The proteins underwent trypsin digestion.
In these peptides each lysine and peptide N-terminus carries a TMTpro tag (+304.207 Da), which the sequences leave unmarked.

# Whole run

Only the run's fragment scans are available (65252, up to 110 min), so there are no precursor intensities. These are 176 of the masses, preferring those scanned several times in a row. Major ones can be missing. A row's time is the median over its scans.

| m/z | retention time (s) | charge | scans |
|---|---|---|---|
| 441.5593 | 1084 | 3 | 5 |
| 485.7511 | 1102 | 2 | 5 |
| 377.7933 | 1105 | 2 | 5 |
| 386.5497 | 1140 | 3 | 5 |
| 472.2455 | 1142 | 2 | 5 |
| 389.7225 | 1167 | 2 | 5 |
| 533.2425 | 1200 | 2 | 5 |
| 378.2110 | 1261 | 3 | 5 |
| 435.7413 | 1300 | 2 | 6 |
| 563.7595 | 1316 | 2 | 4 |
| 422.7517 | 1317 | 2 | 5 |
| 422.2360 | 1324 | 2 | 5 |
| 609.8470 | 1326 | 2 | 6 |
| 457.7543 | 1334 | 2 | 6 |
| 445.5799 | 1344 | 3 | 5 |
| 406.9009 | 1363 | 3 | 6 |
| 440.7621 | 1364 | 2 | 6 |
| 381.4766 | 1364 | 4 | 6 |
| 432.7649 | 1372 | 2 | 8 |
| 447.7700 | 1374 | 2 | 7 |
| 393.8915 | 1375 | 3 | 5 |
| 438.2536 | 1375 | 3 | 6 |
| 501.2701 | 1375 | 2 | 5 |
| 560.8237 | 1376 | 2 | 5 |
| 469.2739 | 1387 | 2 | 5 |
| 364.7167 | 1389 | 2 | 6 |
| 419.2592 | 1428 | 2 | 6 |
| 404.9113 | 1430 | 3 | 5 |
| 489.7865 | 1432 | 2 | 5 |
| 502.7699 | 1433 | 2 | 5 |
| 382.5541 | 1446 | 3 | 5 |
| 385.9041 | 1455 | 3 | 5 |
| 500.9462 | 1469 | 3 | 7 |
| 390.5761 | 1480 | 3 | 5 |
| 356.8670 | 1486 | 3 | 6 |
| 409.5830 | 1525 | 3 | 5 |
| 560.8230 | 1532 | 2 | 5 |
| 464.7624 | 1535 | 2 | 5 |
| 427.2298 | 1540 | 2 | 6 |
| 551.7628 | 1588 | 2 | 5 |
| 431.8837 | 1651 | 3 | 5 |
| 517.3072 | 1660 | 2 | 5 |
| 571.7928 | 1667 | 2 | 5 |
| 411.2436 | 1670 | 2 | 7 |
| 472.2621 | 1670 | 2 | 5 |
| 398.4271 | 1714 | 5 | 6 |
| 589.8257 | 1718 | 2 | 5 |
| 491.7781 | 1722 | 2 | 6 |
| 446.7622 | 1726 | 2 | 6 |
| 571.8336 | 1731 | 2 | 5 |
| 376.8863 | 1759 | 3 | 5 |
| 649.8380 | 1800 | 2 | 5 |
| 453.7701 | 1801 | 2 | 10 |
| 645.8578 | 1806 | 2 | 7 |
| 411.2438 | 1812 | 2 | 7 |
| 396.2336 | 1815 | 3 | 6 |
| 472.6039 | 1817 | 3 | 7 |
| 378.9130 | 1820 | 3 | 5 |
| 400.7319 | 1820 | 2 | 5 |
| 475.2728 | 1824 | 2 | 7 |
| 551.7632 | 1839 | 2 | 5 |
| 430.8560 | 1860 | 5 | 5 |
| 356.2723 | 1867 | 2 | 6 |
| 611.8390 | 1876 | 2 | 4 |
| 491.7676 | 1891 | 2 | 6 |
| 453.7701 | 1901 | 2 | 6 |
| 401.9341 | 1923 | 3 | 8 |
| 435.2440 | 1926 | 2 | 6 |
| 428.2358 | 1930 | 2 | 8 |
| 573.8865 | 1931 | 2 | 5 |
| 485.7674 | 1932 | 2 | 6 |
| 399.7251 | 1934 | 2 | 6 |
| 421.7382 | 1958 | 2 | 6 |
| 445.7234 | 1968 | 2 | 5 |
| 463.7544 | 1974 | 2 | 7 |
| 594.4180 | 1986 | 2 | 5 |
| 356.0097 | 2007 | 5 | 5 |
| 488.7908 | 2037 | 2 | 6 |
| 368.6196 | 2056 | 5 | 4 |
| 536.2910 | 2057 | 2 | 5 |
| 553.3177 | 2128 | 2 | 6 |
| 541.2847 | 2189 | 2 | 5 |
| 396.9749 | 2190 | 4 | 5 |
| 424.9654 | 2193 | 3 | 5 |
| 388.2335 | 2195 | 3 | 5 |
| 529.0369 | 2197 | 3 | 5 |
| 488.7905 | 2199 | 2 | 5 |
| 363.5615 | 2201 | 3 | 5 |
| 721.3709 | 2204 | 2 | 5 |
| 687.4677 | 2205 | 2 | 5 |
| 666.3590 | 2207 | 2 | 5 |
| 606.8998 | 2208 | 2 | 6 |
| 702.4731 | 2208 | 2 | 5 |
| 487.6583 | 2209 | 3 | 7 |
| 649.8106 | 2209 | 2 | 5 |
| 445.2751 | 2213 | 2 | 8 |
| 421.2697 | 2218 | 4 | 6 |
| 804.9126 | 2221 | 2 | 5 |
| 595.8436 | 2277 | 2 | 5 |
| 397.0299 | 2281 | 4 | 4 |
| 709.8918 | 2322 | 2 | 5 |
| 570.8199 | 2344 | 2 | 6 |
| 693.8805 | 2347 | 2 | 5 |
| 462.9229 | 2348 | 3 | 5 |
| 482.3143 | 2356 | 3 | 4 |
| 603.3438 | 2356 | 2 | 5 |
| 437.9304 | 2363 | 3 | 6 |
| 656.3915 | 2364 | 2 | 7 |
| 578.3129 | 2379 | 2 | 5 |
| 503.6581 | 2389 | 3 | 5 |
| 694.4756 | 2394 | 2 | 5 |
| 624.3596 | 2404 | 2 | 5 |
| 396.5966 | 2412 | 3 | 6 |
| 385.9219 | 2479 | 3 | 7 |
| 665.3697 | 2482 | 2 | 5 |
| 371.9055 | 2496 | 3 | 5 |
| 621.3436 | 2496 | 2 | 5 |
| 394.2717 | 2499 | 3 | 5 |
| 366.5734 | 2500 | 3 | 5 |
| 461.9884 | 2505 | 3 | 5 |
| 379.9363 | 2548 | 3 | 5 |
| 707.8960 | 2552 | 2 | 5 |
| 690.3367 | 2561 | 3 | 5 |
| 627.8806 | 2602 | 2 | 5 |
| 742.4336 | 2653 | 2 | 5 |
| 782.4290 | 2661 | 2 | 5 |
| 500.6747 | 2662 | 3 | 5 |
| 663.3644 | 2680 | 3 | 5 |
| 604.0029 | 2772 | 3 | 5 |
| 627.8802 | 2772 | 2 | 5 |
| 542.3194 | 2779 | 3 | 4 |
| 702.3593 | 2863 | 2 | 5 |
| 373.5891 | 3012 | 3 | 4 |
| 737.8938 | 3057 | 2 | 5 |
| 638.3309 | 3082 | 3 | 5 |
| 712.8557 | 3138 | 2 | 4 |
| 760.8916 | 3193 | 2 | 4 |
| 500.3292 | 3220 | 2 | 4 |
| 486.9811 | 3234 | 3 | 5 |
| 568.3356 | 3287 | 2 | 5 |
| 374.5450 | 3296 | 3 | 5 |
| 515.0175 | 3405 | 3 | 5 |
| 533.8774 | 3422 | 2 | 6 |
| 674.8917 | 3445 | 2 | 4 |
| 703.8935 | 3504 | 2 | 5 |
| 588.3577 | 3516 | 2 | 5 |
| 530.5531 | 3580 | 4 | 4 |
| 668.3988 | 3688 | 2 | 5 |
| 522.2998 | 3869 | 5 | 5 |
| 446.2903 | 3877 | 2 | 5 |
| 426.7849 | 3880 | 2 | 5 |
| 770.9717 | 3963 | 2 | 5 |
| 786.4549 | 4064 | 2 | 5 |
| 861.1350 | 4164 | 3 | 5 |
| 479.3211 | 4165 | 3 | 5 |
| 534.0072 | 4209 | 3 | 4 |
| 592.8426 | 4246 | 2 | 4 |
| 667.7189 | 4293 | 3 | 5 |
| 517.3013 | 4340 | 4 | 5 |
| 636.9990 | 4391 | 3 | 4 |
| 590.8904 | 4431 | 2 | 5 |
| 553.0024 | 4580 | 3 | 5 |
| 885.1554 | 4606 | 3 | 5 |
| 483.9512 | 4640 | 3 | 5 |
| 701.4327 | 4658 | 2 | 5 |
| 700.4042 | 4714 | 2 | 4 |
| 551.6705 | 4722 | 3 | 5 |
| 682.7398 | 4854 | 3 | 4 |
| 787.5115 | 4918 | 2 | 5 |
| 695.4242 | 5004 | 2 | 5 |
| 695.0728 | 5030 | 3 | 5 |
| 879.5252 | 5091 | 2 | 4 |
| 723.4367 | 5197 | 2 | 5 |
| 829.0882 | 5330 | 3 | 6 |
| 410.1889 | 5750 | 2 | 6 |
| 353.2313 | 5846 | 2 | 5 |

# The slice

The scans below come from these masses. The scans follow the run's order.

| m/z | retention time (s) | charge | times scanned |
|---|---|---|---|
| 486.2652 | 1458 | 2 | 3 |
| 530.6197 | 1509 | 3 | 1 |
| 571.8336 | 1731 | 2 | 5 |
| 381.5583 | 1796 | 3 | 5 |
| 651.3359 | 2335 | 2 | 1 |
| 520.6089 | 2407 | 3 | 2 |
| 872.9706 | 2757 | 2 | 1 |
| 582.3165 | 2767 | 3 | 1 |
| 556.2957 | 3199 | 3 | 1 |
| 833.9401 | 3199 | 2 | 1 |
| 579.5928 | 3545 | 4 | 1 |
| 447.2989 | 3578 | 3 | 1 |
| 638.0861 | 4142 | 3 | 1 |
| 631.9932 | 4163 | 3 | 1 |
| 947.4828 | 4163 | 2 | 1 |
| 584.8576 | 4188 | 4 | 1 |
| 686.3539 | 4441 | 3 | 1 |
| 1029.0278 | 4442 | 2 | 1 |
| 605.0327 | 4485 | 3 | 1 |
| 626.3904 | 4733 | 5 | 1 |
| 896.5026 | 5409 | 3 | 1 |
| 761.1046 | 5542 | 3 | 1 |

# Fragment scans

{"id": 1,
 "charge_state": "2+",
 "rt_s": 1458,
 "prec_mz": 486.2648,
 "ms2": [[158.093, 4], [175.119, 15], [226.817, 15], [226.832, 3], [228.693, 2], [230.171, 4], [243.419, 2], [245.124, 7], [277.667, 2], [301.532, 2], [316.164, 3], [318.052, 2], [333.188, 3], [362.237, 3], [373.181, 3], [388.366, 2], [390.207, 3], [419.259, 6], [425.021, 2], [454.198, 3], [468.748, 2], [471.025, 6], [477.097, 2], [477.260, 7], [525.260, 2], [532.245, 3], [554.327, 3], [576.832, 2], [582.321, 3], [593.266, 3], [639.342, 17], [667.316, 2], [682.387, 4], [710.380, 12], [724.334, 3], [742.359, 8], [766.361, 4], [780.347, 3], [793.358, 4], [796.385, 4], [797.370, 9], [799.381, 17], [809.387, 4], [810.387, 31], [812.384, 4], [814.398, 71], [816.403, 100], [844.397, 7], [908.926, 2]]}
Peak labels: 158.093 = y1-NH3, 175.119 = y1, 245.124 = y2-NH3, 316.164 = y3-NH3, 333.188 = y3, 362.237 = b1, 373.181 = y4-NH3, 390.207 = y4, 419.259 = b2, 477.260 = p-H2O++, 554.327 = a3, 582.321 = b3, 593.266 = y6-NH3, 639.342 = b4, 682.387 = a5, 710.380 = b5
Proposed sequence: GGYGASR
Chance of being right: 99%

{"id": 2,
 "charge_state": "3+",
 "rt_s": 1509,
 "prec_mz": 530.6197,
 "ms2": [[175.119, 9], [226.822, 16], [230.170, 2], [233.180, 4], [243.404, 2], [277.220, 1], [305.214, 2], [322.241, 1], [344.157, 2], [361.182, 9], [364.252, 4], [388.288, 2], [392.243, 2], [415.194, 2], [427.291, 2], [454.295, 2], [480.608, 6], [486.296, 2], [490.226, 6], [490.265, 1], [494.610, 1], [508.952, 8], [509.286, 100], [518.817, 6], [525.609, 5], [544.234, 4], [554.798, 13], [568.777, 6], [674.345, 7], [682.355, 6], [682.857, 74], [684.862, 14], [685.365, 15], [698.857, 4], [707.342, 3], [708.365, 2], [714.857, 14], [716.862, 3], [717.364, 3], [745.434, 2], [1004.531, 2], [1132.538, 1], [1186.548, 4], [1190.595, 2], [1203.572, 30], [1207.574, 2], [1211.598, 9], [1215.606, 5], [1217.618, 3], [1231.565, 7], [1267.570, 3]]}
Peak labels: 175.119 = y1, 305.214 = whole tag, 344.157 = y3-NH3, 361.182 = y3, 364.252 = a1, 392.243 = b1, 486.296 = b3++, 490.226 = y4, 509.286 = p-CH4SO+++, 708.365 = b7++
Proposed sequence: SM(+15.99)KEEGER
Chance of being right: 90%

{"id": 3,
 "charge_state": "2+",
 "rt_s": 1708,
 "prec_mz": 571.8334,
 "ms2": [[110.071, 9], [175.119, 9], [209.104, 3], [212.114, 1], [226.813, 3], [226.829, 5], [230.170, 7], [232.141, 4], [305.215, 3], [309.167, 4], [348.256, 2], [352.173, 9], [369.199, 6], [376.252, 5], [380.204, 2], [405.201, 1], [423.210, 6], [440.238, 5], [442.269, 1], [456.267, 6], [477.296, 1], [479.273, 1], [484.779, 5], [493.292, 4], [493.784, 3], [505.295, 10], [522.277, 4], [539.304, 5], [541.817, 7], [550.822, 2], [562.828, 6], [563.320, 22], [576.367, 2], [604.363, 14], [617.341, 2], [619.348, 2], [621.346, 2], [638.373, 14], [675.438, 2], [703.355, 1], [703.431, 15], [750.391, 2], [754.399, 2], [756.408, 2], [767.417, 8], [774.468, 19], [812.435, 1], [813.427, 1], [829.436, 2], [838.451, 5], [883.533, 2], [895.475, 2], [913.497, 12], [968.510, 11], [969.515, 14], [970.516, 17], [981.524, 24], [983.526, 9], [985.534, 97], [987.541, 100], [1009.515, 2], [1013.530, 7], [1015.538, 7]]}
Peak labels: 110.071 = Imm-H, 175.119 = y1, 232.141 = y2, 305.215 = whole tag, 348.256 = a1, 352.173 = y3-NH3, 369.199 = y3, 376.252 = b1, 423.210 = y4-NH3, 440.238 = y4, 456.267 = b6++, 477.296 = a2, 484.779 = b7++, 505.295 = b2, 522.277 = y5-NH3, 539.304 = y5, 562.828 = p-H2O++, 563.320 = p-NH3++, 576.367 = a3, 604.363 = b3, 621.346 = y6-NH3, 638.373 = y6, 675.438 = a4, 703.431 = b4, 750.391 = y7-NH3, 767.417 = y7, 774.468 = b5
Proposed sequence: AEVVAHGR
Chance of being right: 99%

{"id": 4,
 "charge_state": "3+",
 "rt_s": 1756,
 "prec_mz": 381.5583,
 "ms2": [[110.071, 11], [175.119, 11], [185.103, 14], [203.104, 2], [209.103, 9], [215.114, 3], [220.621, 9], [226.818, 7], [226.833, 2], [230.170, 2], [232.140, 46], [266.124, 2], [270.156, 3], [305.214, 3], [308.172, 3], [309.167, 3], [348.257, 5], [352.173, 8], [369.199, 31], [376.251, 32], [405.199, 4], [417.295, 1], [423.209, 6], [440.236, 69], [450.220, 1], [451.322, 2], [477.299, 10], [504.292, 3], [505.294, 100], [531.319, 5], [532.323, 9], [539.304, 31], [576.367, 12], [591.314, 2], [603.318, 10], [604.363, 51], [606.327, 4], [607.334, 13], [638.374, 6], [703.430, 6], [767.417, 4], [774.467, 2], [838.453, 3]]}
Same neutral mass as scan 3, at another charge. Recurring here: scan 3's b5, y1, y2, y3, y4, y5, y6 and y7.
Peak labels: 110.071 = Imm-H, 175.119 = y1, 185.103 = y3++, 209.103 = AH internal, 215.114 = y2-NH3, 220.621 = y4++, 232.140 = y2, 266.124 = AHG internal, 270.156 = y5++, 305.214 = whole tag, 308.172 = VAH internal, 348.257 = a1, 352.173 = y3-NH3, 369.199 = y3, 376.251 = b1, 423.209 = y4-NH3, 440.236 = y4, 477.299 = a2, 505.294 = b2, 539.304 = y5, 576.367 = a3, 604.363 = b3, 638.374 = y6, 703.430 = b4, 767.417 = y7, 774.467 = b5
Proposed sequence: AEVVAHGR
Chance of being right: 99%

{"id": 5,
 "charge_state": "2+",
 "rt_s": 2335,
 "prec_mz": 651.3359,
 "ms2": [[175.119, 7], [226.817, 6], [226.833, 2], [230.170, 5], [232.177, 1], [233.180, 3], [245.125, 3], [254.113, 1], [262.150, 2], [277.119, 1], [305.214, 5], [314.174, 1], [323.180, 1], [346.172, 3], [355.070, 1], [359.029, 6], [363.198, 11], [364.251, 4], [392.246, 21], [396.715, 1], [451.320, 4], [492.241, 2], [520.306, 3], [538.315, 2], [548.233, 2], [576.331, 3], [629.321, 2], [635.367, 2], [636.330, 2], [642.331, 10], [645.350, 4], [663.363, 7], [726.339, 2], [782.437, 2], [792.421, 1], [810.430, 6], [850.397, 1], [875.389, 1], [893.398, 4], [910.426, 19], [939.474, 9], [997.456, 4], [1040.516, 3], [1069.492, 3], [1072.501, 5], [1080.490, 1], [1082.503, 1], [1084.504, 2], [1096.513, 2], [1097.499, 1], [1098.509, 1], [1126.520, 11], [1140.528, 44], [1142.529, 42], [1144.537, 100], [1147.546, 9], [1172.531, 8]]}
Peak labels: 175.119 = y1, 245.125 = y2-NH3, 262.150 = y2, 305.214 = whole tag, 346.172 = y3-NH3, 363.198 = y3, 364.251 = a1, 392.246 = b1, 492.241 = y4, 548.233 = PSSFE internal, 576.331 = b3, 635.367 = a4, 642.331 = p-H2O++, 645.350 = b4-H2O, 663.363 = b4, 726.339 = y6, 782.437 = a5, 792.421 = b5-H2O, 810.430 = b5, 893.398 = y8-NH3, 910.426 = y8, 939.474 = b6, 1040.516 = b7
Proposed sequence: SPSSFETSR
Chance of being right: 99%

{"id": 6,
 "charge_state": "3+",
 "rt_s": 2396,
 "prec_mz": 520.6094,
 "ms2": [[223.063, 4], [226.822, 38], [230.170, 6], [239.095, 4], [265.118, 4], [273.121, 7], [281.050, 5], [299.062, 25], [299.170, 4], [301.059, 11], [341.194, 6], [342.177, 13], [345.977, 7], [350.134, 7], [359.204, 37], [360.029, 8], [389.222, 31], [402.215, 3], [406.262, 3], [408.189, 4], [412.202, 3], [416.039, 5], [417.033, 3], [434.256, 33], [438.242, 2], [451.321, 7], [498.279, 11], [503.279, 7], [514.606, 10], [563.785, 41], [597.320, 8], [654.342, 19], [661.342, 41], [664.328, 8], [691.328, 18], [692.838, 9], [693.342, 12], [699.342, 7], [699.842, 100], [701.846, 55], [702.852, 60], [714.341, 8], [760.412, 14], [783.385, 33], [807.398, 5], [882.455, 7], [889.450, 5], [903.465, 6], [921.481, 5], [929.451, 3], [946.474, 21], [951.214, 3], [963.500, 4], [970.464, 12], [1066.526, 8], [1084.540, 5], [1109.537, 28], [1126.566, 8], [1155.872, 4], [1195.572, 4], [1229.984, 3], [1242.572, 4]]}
Peak labels: 341.194 = y3-H2O, 342.177 = y3-NH3, 350.134 = YGE internal, 359.204 = y3, 389.222 = y6++, 406.262 = a1, 434.256 = b1, 498.279 = y4-NH3, 514.606 = p-H2O+++, 563.785 = y9++, 597.320 = b2, 654.342 = b3, 661.342 = y5-NH3, 760.412 = y6-NH3, 783.385 = b4, 882.455 = b5, 889.450 = y7-NH3, 946.474 = y8-NH3, 963.500 = y8, 1109.537 = y9-NH3, 1126.566 = y9
Proposed sequence: EYGEVYRPSR
Chance of being right: 99%

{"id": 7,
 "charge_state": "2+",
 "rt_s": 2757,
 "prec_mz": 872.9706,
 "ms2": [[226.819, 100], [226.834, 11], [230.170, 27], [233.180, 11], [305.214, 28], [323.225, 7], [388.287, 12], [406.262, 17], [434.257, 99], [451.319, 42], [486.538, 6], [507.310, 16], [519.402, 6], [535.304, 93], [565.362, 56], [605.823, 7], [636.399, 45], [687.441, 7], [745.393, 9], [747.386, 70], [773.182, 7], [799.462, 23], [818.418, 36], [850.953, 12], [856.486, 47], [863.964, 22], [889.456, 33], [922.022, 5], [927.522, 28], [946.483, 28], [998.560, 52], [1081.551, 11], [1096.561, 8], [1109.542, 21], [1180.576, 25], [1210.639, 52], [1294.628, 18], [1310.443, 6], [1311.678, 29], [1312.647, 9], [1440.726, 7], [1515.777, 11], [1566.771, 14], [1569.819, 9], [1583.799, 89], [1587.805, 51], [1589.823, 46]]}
Peak labels: 305.214 = whole tag, 406.262 = a1, 434.257 = b1, 451.319 = y1, 507.310 = a2, 535.304 = b2, 565.362 = y2, 605.823 = y9++, 636.399 = y3, 747.386 = b4, 799.462 = y4, 818.418 = b5, 856.486 = y5, 863.964 = p-H2O++, 889.456 = b6, 927.522 = y6, 946.483 = b7, 998.560 = y7, 1081.551 = a8, 1096.561 = y8-NH3, 1109.542 = b8, 1180.576 = b9, 1210.639 = y9, 1294.628 = b10, 1311.678 = y10
Proposed sequence: ETPDAAGYANK
Chance of being right: 99%

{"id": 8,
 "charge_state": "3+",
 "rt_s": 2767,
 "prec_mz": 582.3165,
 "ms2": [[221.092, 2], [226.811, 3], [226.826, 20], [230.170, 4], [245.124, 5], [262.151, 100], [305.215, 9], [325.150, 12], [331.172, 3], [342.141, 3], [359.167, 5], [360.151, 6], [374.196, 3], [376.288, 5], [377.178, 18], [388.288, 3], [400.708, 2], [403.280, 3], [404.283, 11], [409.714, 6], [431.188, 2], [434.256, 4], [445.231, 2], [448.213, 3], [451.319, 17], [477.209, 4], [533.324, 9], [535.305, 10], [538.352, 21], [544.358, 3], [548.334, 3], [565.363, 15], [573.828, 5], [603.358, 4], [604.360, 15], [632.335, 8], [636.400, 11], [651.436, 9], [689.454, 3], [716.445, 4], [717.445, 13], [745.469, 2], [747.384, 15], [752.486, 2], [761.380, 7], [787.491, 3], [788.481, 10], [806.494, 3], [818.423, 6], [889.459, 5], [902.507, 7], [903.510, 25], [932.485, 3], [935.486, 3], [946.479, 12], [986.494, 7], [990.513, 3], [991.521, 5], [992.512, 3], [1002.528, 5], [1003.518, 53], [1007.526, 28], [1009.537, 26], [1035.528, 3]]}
The same neutral mass as scan 7, in a different charge state and at about the same time. Shared peaks include scan 7's b2, b4, b5, b6, b7, y1, y2 and y3.
Peak labels: 305.215 = whole tag, 434.256 = b1, 451.319 = y1, 535.305 = b2, 548.334 = y2-NH3, 565.363 = y2, 604.360 = a3, 636.400 = y3, 747.384 = b4, 818.423 = b5, 889.459 = b6, 946.479 = b7
Proposed sequence: ETPDAAGYANK
Chance of being right: 99%

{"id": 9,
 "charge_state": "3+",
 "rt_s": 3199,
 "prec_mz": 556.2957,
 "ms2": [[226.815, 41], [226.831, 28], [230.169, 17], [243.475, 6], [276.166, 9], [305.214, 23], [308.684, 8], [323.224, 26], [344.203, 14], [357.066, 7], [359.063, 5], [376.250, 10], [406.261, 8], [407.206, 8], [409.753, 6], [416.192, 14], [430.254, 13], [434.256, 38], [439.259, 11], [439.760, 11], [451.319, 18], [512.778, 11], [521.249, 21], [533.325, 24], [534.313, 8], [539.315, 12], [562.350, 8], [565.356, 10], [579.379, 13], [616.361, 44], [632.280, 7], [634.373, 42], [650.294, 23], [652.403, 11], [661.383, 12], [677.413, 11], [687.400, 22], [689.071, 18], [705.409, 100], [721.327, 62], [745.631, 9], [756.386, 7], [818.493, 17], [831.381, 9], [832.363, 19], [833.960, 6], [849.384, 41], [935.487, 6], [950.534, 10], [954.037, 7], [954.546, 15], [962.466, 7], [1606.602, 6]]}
Peak labels: 276.166 = y2, 305.214 = whole tag, 406.261 = a1, 407.206 = y3, 416.192 = y7-H2O++, 434.256 = b1, 521.249 = y4, 533.325 = b2, 616.361 = b3-H2O, 632.280 = y5-H2O, 634.373 = b3, 650.294 = y5, 677.413 = a4, 687.400 = b4-H2O, 705.409 = b4, 721.327 = y6, 818.493 = b5, 831.381 = y7-H2O, 832.363 = y7-NH3, 849.384 = y7, 962.466 = y8
Proposed sequence: EVTAIQAENMTR
Chance of being right: 99%

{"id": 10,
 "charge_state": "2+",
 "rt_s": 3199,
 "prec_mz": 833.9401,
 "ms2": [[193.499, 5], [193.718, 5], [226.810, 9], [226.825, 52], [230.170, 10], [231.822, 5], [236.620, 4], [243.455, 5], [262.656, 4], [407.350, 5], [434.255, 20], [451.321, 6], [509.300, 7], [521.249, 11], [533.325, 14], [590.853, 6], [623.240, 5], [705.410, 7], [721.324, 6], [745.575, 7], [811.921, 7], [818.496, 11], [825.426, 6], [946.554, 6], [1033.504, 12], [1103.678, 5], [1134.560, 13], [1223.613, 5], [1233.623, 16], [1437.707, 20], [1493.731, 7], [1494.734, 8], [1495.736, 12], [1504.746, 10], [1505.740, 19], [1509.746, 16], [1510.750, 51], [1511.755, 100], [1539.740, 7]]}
Same neutral mass as scan 9, at another charge and at about the same time. The peaks in common include that scan's b1, b2, b4, b5, y4 and y6.
Peak labels: 434.255 = b1, 521.249 = y4, 533.325 = b2, 705.410 = b4, 721.324 = y6, 818.496 = b5, 825.426 = p-NH3++, 946.554 = b6, 1033.504 = y9, 1134.560 = y10, 1233.623 = y11
Proposed sequence: EVTAIQAENMTR
Chance of being right: 99%

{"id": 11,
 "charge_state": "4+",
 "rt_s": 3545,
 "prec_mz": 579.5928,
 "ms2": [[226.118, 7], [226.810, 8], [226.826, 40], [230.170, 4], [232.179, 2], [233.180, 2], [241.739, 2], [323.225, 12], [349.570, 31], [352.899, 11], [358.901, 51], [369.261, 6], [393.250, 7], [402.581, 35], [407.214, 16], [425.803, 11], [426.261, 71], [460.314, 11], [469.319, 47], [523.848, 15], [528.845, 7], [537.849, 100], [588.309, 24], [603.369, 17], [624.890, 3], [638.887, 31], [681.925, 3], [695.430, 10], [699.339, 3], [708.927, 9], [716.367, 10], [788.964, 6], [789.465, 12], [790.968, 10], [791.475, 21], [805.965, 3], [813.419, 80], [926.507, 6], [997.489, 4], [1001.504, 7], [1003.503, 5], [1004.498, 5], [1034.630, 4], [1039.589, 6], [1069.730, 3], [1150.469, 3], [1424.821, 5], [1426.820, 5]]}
Peak labels: 226.118 = PQ internal, 358.901 = b4+++, 369.261 = b1++, 402.581 = b5+++, 407.214 = y7++, 425.803 = b2++, 426.261 = b6+++, 460.314 = b3-H2O++, 469.319 = b3++, 528.845 = b4-H2O++, 537.849 = b4++, 588.309 = y5, 603.369 = b5++, 638.887 = b6++, 695.430 = b7++, 699.339 = y6-NH3, 716.367 = y6, 813.419 = y7, 926.507 = y8, 1039.589 = y9
Proposed sequence: KISHMALLPQGQVER
Chance of being right: 99%

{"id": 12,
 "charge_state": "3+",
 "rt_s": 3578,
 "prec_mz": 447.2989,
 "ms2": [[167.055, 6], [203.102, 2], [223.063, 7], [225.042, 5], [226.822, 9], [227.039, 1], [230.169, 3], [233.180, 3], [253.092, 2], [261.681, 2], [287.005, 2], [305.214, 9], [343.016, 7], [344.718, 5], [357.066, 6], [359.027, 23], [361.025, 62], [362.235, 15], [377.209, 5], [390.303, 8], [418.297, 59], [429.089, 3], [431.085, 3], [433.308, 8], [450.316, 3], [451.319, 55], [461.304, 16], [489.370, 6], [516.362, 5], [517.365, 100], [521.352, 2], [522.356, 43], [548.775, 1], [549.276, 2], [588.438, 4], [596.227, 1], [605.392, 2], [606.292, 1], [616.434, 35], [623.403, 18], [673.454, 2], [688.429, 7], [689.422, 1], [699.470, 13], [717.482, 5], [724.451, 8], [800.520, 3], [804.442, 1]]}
Peak labels: 203.102 = TT internal, 261.681 = y2++, 305.214 = whole tag, 390.303 = a1, 418.297 = b1, 433.308 = y1-H2O, 451.319 = y1, 489.370 = a2, 517.365 = b2, 522.356 = y2, 588.438 = a3, 605.392 = y3-H2O, 616.434 = b3, 623.403 = y3, 699.470 = b4-H2O, 717.482 = b4, 724.451 = y4, 800.520 = b5-H2O
Proposed sequence: LVVTTAK
Chance of being right: 99%

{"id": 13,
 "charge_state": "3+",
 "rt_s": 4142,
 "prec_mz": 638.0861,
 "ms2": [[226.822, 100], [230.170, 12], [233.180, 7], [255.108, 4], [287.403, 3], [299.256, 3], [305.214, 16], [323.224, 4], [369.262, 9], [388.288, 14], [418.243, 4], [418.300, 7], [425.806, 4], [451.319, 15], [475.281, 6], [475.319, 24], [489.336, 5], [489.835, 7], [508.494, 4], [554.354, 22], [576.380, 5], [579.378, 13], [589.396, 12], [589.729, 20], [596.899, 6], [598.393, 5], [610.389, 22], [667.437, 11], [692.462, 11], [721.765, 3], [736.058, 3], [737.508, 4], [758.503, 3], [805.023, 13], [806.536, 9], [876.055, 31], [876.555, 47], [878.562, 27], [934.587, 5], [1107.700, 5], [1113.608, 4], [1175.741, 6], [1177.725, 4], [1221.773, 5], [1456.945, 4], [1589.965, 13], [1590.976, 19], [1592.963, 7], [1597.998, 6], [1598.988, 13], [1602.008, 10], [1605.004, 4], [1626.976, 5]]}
Peak labels: 305.214 = whole tag, 369.262 = b1++, 425.806 = b2++, 489.835 = b3++, 554.354 = b4++, 579.378 = y2, 667.437 = b6++, 692.462 = y3, 934.587 = y5, 1107.700 = b4, 1175.741 = y7
Proposed sequence: KIQELLKQ
Chance of being right: 99%

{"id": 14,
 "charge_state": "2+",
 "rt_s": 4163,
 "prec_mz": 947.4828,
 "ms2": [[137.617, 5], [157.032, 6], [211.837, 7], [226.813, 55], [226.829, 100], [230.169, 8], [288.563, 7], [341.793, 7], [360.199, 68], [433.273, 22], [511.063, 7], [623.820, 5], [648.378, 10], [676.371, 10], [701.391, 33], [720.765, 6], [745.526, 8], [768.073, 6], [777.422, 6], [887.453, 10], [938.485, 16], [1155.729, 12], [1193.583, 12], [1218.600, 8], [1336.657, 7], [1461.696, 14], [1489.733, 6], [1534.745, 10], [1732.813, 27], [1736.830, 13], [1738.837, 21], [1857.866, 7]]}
Peak labels: 360.199 = y3, 433.273 = b1, 648.378 = a3, 676.371 = b3, 701.391 = y6, 777.422 = b4, 887.453 = y8, 938.485 = p-H2O++, 1193.583 = b8, 1218.600 = y11, 1461.696 = y13, 1534.745 = b11
Proposed sequence: QGWTTEADLLDGQR
Chance of being right: 90%

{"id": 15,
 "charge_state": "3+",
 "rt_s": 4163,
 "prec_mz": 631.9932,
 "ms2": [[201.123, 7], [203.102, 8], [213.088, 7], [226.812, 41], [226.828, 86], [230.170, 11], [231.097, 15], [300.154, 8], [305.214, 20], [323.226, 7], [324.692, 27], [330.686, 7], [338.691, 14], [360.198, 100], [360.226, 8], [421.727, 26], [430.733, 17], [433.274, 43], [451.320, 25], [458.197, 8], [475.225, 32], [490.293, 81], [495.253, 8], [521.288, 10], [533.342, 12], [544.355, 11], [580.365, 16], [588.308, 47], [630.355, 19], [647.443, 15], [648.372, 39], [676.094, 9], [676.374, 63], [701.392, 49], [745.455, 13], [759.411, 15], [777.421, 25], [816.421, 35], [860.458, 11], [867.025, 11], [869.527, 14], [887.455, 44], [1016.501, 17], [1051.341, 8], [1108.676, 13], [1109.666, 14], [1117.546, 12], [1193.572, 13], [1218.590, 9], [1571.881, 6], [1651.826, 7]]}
The same neutral mass as scan 14, in a different charge state and at about the same time. The peaks in common include scan 14's b1, b3, b4, b8, y3, y6, y8 and y11.
Peak labels: 203.102 = TT internal, 213.088 = TE-H2O internal, 231.097 = TE internal, 300.154 = ADL internal, 305.214 = whole tag, 360.198 = y3, 433.274 = b1, 458.197 = y4-NH3, 475.225 = y4, 490.293 = b2, 588.308 = y5, 648.372 = a3, 676.374 = b3, 701.392 = y6, 759.411 = b4-H2O, 777.421 = b4, 816.421 = y7, 860.458 = b5-H2O, 887.455 = y8, 1016.501 = y9, 1117.546 = y10, 1193.572 = b8, 1218.590 = y11
Proposed sequence: QGWTTEADLLDGQR
Chance of being right: 99%

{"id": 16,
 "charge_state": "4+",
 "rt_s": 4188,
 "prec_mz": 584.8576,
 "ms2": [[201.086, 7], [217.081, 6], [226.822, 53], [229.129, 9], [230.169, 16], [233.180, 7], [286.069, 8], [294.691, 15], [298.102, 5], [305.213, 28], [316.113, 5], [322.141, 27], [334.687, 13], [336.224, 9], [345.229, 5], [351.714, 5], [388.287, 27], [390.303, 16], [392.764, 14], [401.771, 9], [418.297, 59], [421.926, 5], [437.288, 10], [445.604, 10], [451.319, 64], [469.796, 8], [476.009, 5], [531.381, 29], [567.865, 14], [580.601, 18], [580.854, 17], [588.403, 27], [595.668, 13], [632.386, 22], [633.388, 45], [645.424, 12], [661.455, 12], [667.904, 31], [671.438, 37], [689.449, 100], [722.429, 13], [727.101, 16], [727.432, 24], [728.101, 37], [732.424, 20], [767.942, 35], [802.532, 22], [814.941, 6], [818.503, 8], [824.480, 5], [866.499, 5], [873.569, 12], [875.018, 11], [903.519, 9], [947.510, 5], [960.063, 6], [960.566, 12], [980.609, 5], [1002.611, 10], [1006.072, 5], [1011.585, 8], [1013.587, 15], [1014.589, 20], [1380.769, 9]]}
Peak labels: 201.086 = AE internal, 294.691 = y2++, 305.213 = whole tag, 351.714 = y3++, 390.303 = a1, 418.297 = b1, 421.926 = y5+++, 445.604 = y6+++, 451.319 = y1, 531.381 = b2, 567.865 = y4++, 580.601 = p-NH3++++, 580.854 = p-NH3++++ isotope, 588.403 = b3, 632.386 = y5++, 633.388 = AEK internal, 661.455 = a4, 667.904 = y6++, 671.438 = b4-H2O, 689.449 = b4, 732.424 = y7++, 767.942 = y8++, 802.532 = b5, 824.480 = y9++, 866.499 = b11-NH3++, 873.569 = b6, 875.018 = b11++, 903.519 = y11++, 960.063 = y12++, 960.566 = y12++ isotope, 1002.611 = b7
Proposed sequence: ILGTIAEAEKNHK
Chance of being right: 99%

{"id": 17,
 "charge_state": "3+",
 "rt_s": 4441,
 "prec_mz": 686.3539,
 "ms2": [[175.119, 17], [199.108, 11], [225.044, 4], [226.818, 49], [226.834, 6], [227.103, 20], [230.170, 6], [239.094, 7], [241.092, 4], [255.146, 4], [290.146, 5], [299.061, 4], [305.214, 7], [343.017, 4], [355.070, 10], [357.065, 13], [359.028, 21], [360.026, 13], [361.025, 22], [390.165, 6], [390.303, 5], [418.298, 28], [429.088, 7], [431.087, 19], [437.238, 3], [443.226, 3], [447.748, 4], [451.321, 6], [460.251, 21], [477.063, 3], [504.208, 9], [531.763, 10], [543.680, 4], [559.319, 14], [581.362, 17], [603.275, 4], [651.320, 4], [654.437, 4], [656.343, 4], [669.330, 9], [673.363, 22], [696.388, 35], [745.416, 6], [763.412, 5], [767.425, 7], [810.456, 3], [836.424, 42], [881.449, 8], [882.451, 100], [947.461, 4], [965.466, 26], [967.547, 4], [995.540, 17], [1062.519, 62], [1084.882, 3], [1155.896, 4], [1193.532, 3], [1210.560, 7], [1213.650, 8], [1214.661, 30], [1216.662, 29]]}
Peak labels: 175.119 = y1, 199.108 = PE-CO internal, 227.103 = PE internal, 290.146 = y2, 305.214 = whole tag, 390.165 = PEY internal, 390.303 = a1, 418.298 = b1, 443.226 = y4-NH3, 460.251 = y4, 504.208 = PEYN internal, 531.763 = y9++, 559.319 = y5, 581.362 = b2, 603.275 = PEYNV internal, 673.363 = y6, 696.388 = b3, 767.425 = b4, 836.424 = y7, 882.451 = b5, 947.461 = y8-H2O, 965.466 = y8, 967.547 = a6, 995.540 = b6, 1062.519 = y9
Proposed sequence: LYDADLPEYNVAVDR
Chance of being right: 99%

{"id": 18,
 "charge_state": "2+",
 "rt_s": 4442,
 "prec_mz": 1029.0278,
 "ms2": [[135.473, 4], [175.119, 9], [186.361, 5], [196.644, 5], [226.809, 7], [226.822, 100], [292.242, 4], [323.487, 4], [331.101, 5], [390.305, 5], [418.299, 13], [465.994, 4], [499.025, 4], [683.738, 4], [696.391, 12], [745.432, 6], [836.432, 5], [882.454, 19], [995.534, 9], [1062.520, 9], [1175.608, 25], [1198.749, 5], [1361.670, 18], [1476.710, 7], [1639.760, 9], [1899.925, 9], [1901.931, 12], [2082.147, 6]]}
Same neutral mass as scan 17, in a different charge state and at about the same time. Recurring here: scan 17's b1, b3, b5, b6, y1, y7 and y9.
Peak labels: 175.119 = y1, 390.305 = a1, 418.299 = b1, 696.391 = b3, 836.432 = y7, 882.454 = b5, 995.534 = b6, 1062.520 = y9, 1175.608 = y10, 1361.670 = y12, 1476.710 = y13, 1639.760 = y14
Proposed sequence: LYDADLPEYNVAVDR
Chance of being right: 99%

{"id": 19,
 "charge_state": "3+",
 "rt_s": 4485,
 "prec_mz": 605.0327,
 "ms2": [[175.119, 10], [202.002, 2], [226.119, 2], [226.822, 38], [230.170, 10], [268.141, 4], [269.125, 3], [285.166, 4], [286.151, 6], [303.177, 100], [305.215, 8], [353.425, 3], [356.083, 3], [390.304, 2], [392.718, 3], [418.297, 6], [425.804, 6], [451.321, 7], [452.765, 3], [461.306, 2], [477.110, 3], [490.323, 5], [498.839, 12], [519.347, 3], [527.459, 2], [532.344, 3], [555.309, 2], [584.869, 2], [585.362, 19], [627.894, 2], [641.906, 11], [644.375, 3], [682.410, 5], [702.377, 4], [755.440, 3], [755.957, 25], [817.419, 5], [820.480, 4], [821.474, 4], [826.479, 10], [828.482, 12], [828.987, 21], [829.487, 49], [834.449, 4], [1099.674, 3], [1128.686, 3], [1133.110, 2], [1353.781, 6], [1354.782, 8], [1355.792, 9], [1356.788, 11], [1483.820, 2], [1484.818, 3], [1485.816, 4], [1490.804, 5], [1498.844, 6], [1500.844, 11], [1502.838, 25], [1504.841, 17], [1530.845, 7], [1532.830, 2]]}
Peak labels: 175.119 = y1, 285.166 = y2-H2O, 286.151 = y2-NH3, 303.177 = y2, 305.215 = whole tag, 390.304 = a1, 418.297 = b1, 425.804 = b2++, 490.323 = b3++, 585.362 = b4++, 641.906 = b5++, 644.375 = y5, 755.957 = b7++, 817.419 = y6-NH3, 834.449 = y6
Proposed sequence: IKEW(+3.99)ILDQR
Chance of being right: 90%

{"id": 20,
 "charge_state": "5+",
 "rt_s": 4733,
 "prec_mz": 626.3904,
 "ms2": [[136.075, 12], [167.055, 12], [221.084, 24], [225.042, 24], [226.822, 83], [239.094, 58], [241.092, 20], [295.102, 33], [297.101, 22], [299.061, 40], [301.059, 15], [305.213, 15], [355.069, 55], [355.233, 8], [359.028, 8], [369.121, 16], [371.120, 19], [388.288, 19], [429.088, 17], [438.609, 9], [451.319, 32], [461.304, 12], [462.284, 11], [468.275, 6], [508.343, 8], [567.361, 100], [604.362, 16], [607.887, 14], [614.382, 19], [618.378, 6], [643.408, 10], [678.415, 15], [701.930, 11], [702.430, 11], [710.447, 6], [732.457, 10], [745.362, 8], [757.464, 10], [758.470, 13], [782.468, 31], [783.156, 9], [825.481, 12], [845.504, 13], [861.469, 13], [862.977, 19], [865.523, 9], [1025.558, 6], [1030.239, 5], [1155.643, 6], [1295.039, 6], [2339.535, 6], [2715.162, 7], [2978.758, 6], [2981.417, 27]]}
Peak labels: 136.075 = Imm-Y, 305.213 = whole tag, 451.319 = y1, 567.361 = b5++, 604.362 = b3, 607.887 = y5++, 614.382 = y2, 643.408 = y6++, 701.930 = b8++, 702.430 = b8++ isotope, 732.457 = DLAK internal, 757.464 = y8++, 758.470 = b9++, 782.468 = y4, 865.523 = b11++
Proposed sequence: LADPKPTALVDLAKPAYK
Chance of being right: 99%

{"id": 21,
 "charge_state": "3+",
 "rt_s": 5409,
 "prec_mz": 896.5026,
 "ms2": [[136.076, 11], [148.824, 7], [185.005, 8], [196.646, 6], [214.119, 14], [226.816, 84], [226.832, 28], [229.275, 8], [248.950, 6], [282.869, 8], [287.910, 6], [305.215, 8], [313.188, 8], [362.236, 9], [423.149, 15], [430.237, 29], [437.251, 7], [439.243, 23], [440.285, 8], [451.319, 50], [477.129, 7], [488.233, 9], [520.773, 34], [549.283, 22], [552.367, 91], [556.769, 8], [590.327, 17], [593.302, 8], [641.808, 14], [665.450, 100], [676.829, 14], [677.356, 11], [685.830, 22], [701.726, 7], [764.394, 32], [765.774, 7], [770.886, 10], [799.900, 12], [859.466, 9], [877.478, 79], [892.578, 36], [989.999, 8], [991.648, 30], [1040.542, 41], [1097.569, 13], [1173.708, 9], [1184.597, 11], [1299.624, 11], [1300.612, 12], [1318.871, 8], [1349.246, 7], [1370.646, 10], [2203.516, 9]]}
Peak labels: 136.076 = Imm-Y, 214.119 = VN internal, 305.215 = whole tag, 313.188 = VVN internal, 362.236 = b1, 423.149 = YGSD internal, 440.285 = VNII internal, 451.319 = y1, 552.367 = y2, 590.327 = b3, 665.450 = y3, 677.356 = b4, 764.394 = b5, 859.466 = b6-H2O, 877.478 = b6, 892.578 = y5, 991.648 = y6, 1040.542 = b7, 1097.569 = b8, 1184.597 = b9, 1299.624 = b10, 1370.646 = b11
Proposed sequence: GPMSSLYGSDALGGVVNIITK
Chance of being right: 99%

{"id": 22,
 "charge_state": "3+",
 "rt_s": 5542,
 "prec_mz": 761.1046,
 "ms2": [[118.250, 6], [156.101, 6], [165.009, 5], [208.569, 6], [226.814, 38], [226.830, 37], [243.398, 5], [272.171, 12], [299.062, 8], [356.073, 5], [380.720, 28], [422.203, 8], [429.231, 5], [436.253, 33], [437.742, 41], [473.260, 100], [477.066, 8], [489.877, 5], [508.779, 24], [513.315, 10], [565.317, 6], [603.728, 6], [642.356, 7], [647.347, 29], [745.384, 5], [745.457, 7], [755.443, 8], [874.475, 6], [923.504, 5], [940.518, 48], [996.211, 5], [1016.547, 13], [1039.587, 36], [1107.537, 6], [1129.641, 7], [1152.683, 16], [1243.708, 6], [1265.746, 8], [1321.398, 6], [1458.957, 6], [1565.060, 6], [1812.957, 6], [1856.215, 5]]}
Peak labels: 272.171 = y2, 436.253 = b1, 513.315 = y4, 642.356 = y5, 647.347 = b3, 755.443 = y6, 874.475 = b5, 923.504 = y8-NH3, 940.518 = y8, 1016.547 = b7, 1039.587 = y9, 1129.641 = b8, 1152.683 = y10, 1265.746 = y11
Proposed sequence: MPNLNAALIVGQLEQLPR
Chance of being right: 99%

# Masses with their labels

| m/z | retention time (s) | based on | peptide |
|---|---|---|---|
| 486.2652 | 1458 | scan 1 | GGYGASR |
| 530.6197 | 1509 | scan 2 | SM(+15.99)KEEGER |
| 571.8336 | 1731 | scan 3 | AEVVAHGR |
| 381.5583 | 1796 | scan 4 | AEVVAHGR |
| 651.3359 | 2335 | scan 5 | SPSSFETSR |
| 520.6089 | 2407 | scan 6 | EYGEVYRPSR |
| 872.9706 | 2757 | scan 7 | ETPDAAGYANK |
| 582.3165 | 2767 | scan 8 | ETPDAAGYANK |
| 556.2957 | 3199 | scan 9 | EVTAIQAENMTR |
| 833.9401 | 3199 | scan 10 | EVTAIQAENMTR |
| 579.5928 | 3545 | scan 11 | KISHMALLPQGQVER |
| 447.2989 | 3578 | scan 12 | LVVTTAK |
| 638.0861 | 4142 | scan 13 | KIQELLKQ |
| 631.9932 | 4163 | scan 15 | QGWTTEADLLDGQR |
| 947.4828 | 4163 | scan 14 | QGWTTEADLLDGQR |
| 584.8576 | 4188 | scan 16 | ILGTIAEAEKNHK |
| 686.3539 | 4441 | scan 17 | LYDADLPEYNVAVDR |
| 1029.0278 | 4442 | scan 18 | LYDADLPEYNVAVDR |
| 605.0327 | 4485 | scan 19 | IKEW(+3.99)ILDQR |
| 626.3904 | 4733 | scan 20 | LADPKPTALVDLAKPAYK |
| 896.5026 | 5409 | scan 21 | GPMSSLYGSDALGGVVNIITK |
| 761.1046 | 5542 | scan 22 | MPNLNAALIVGQLEQLPR |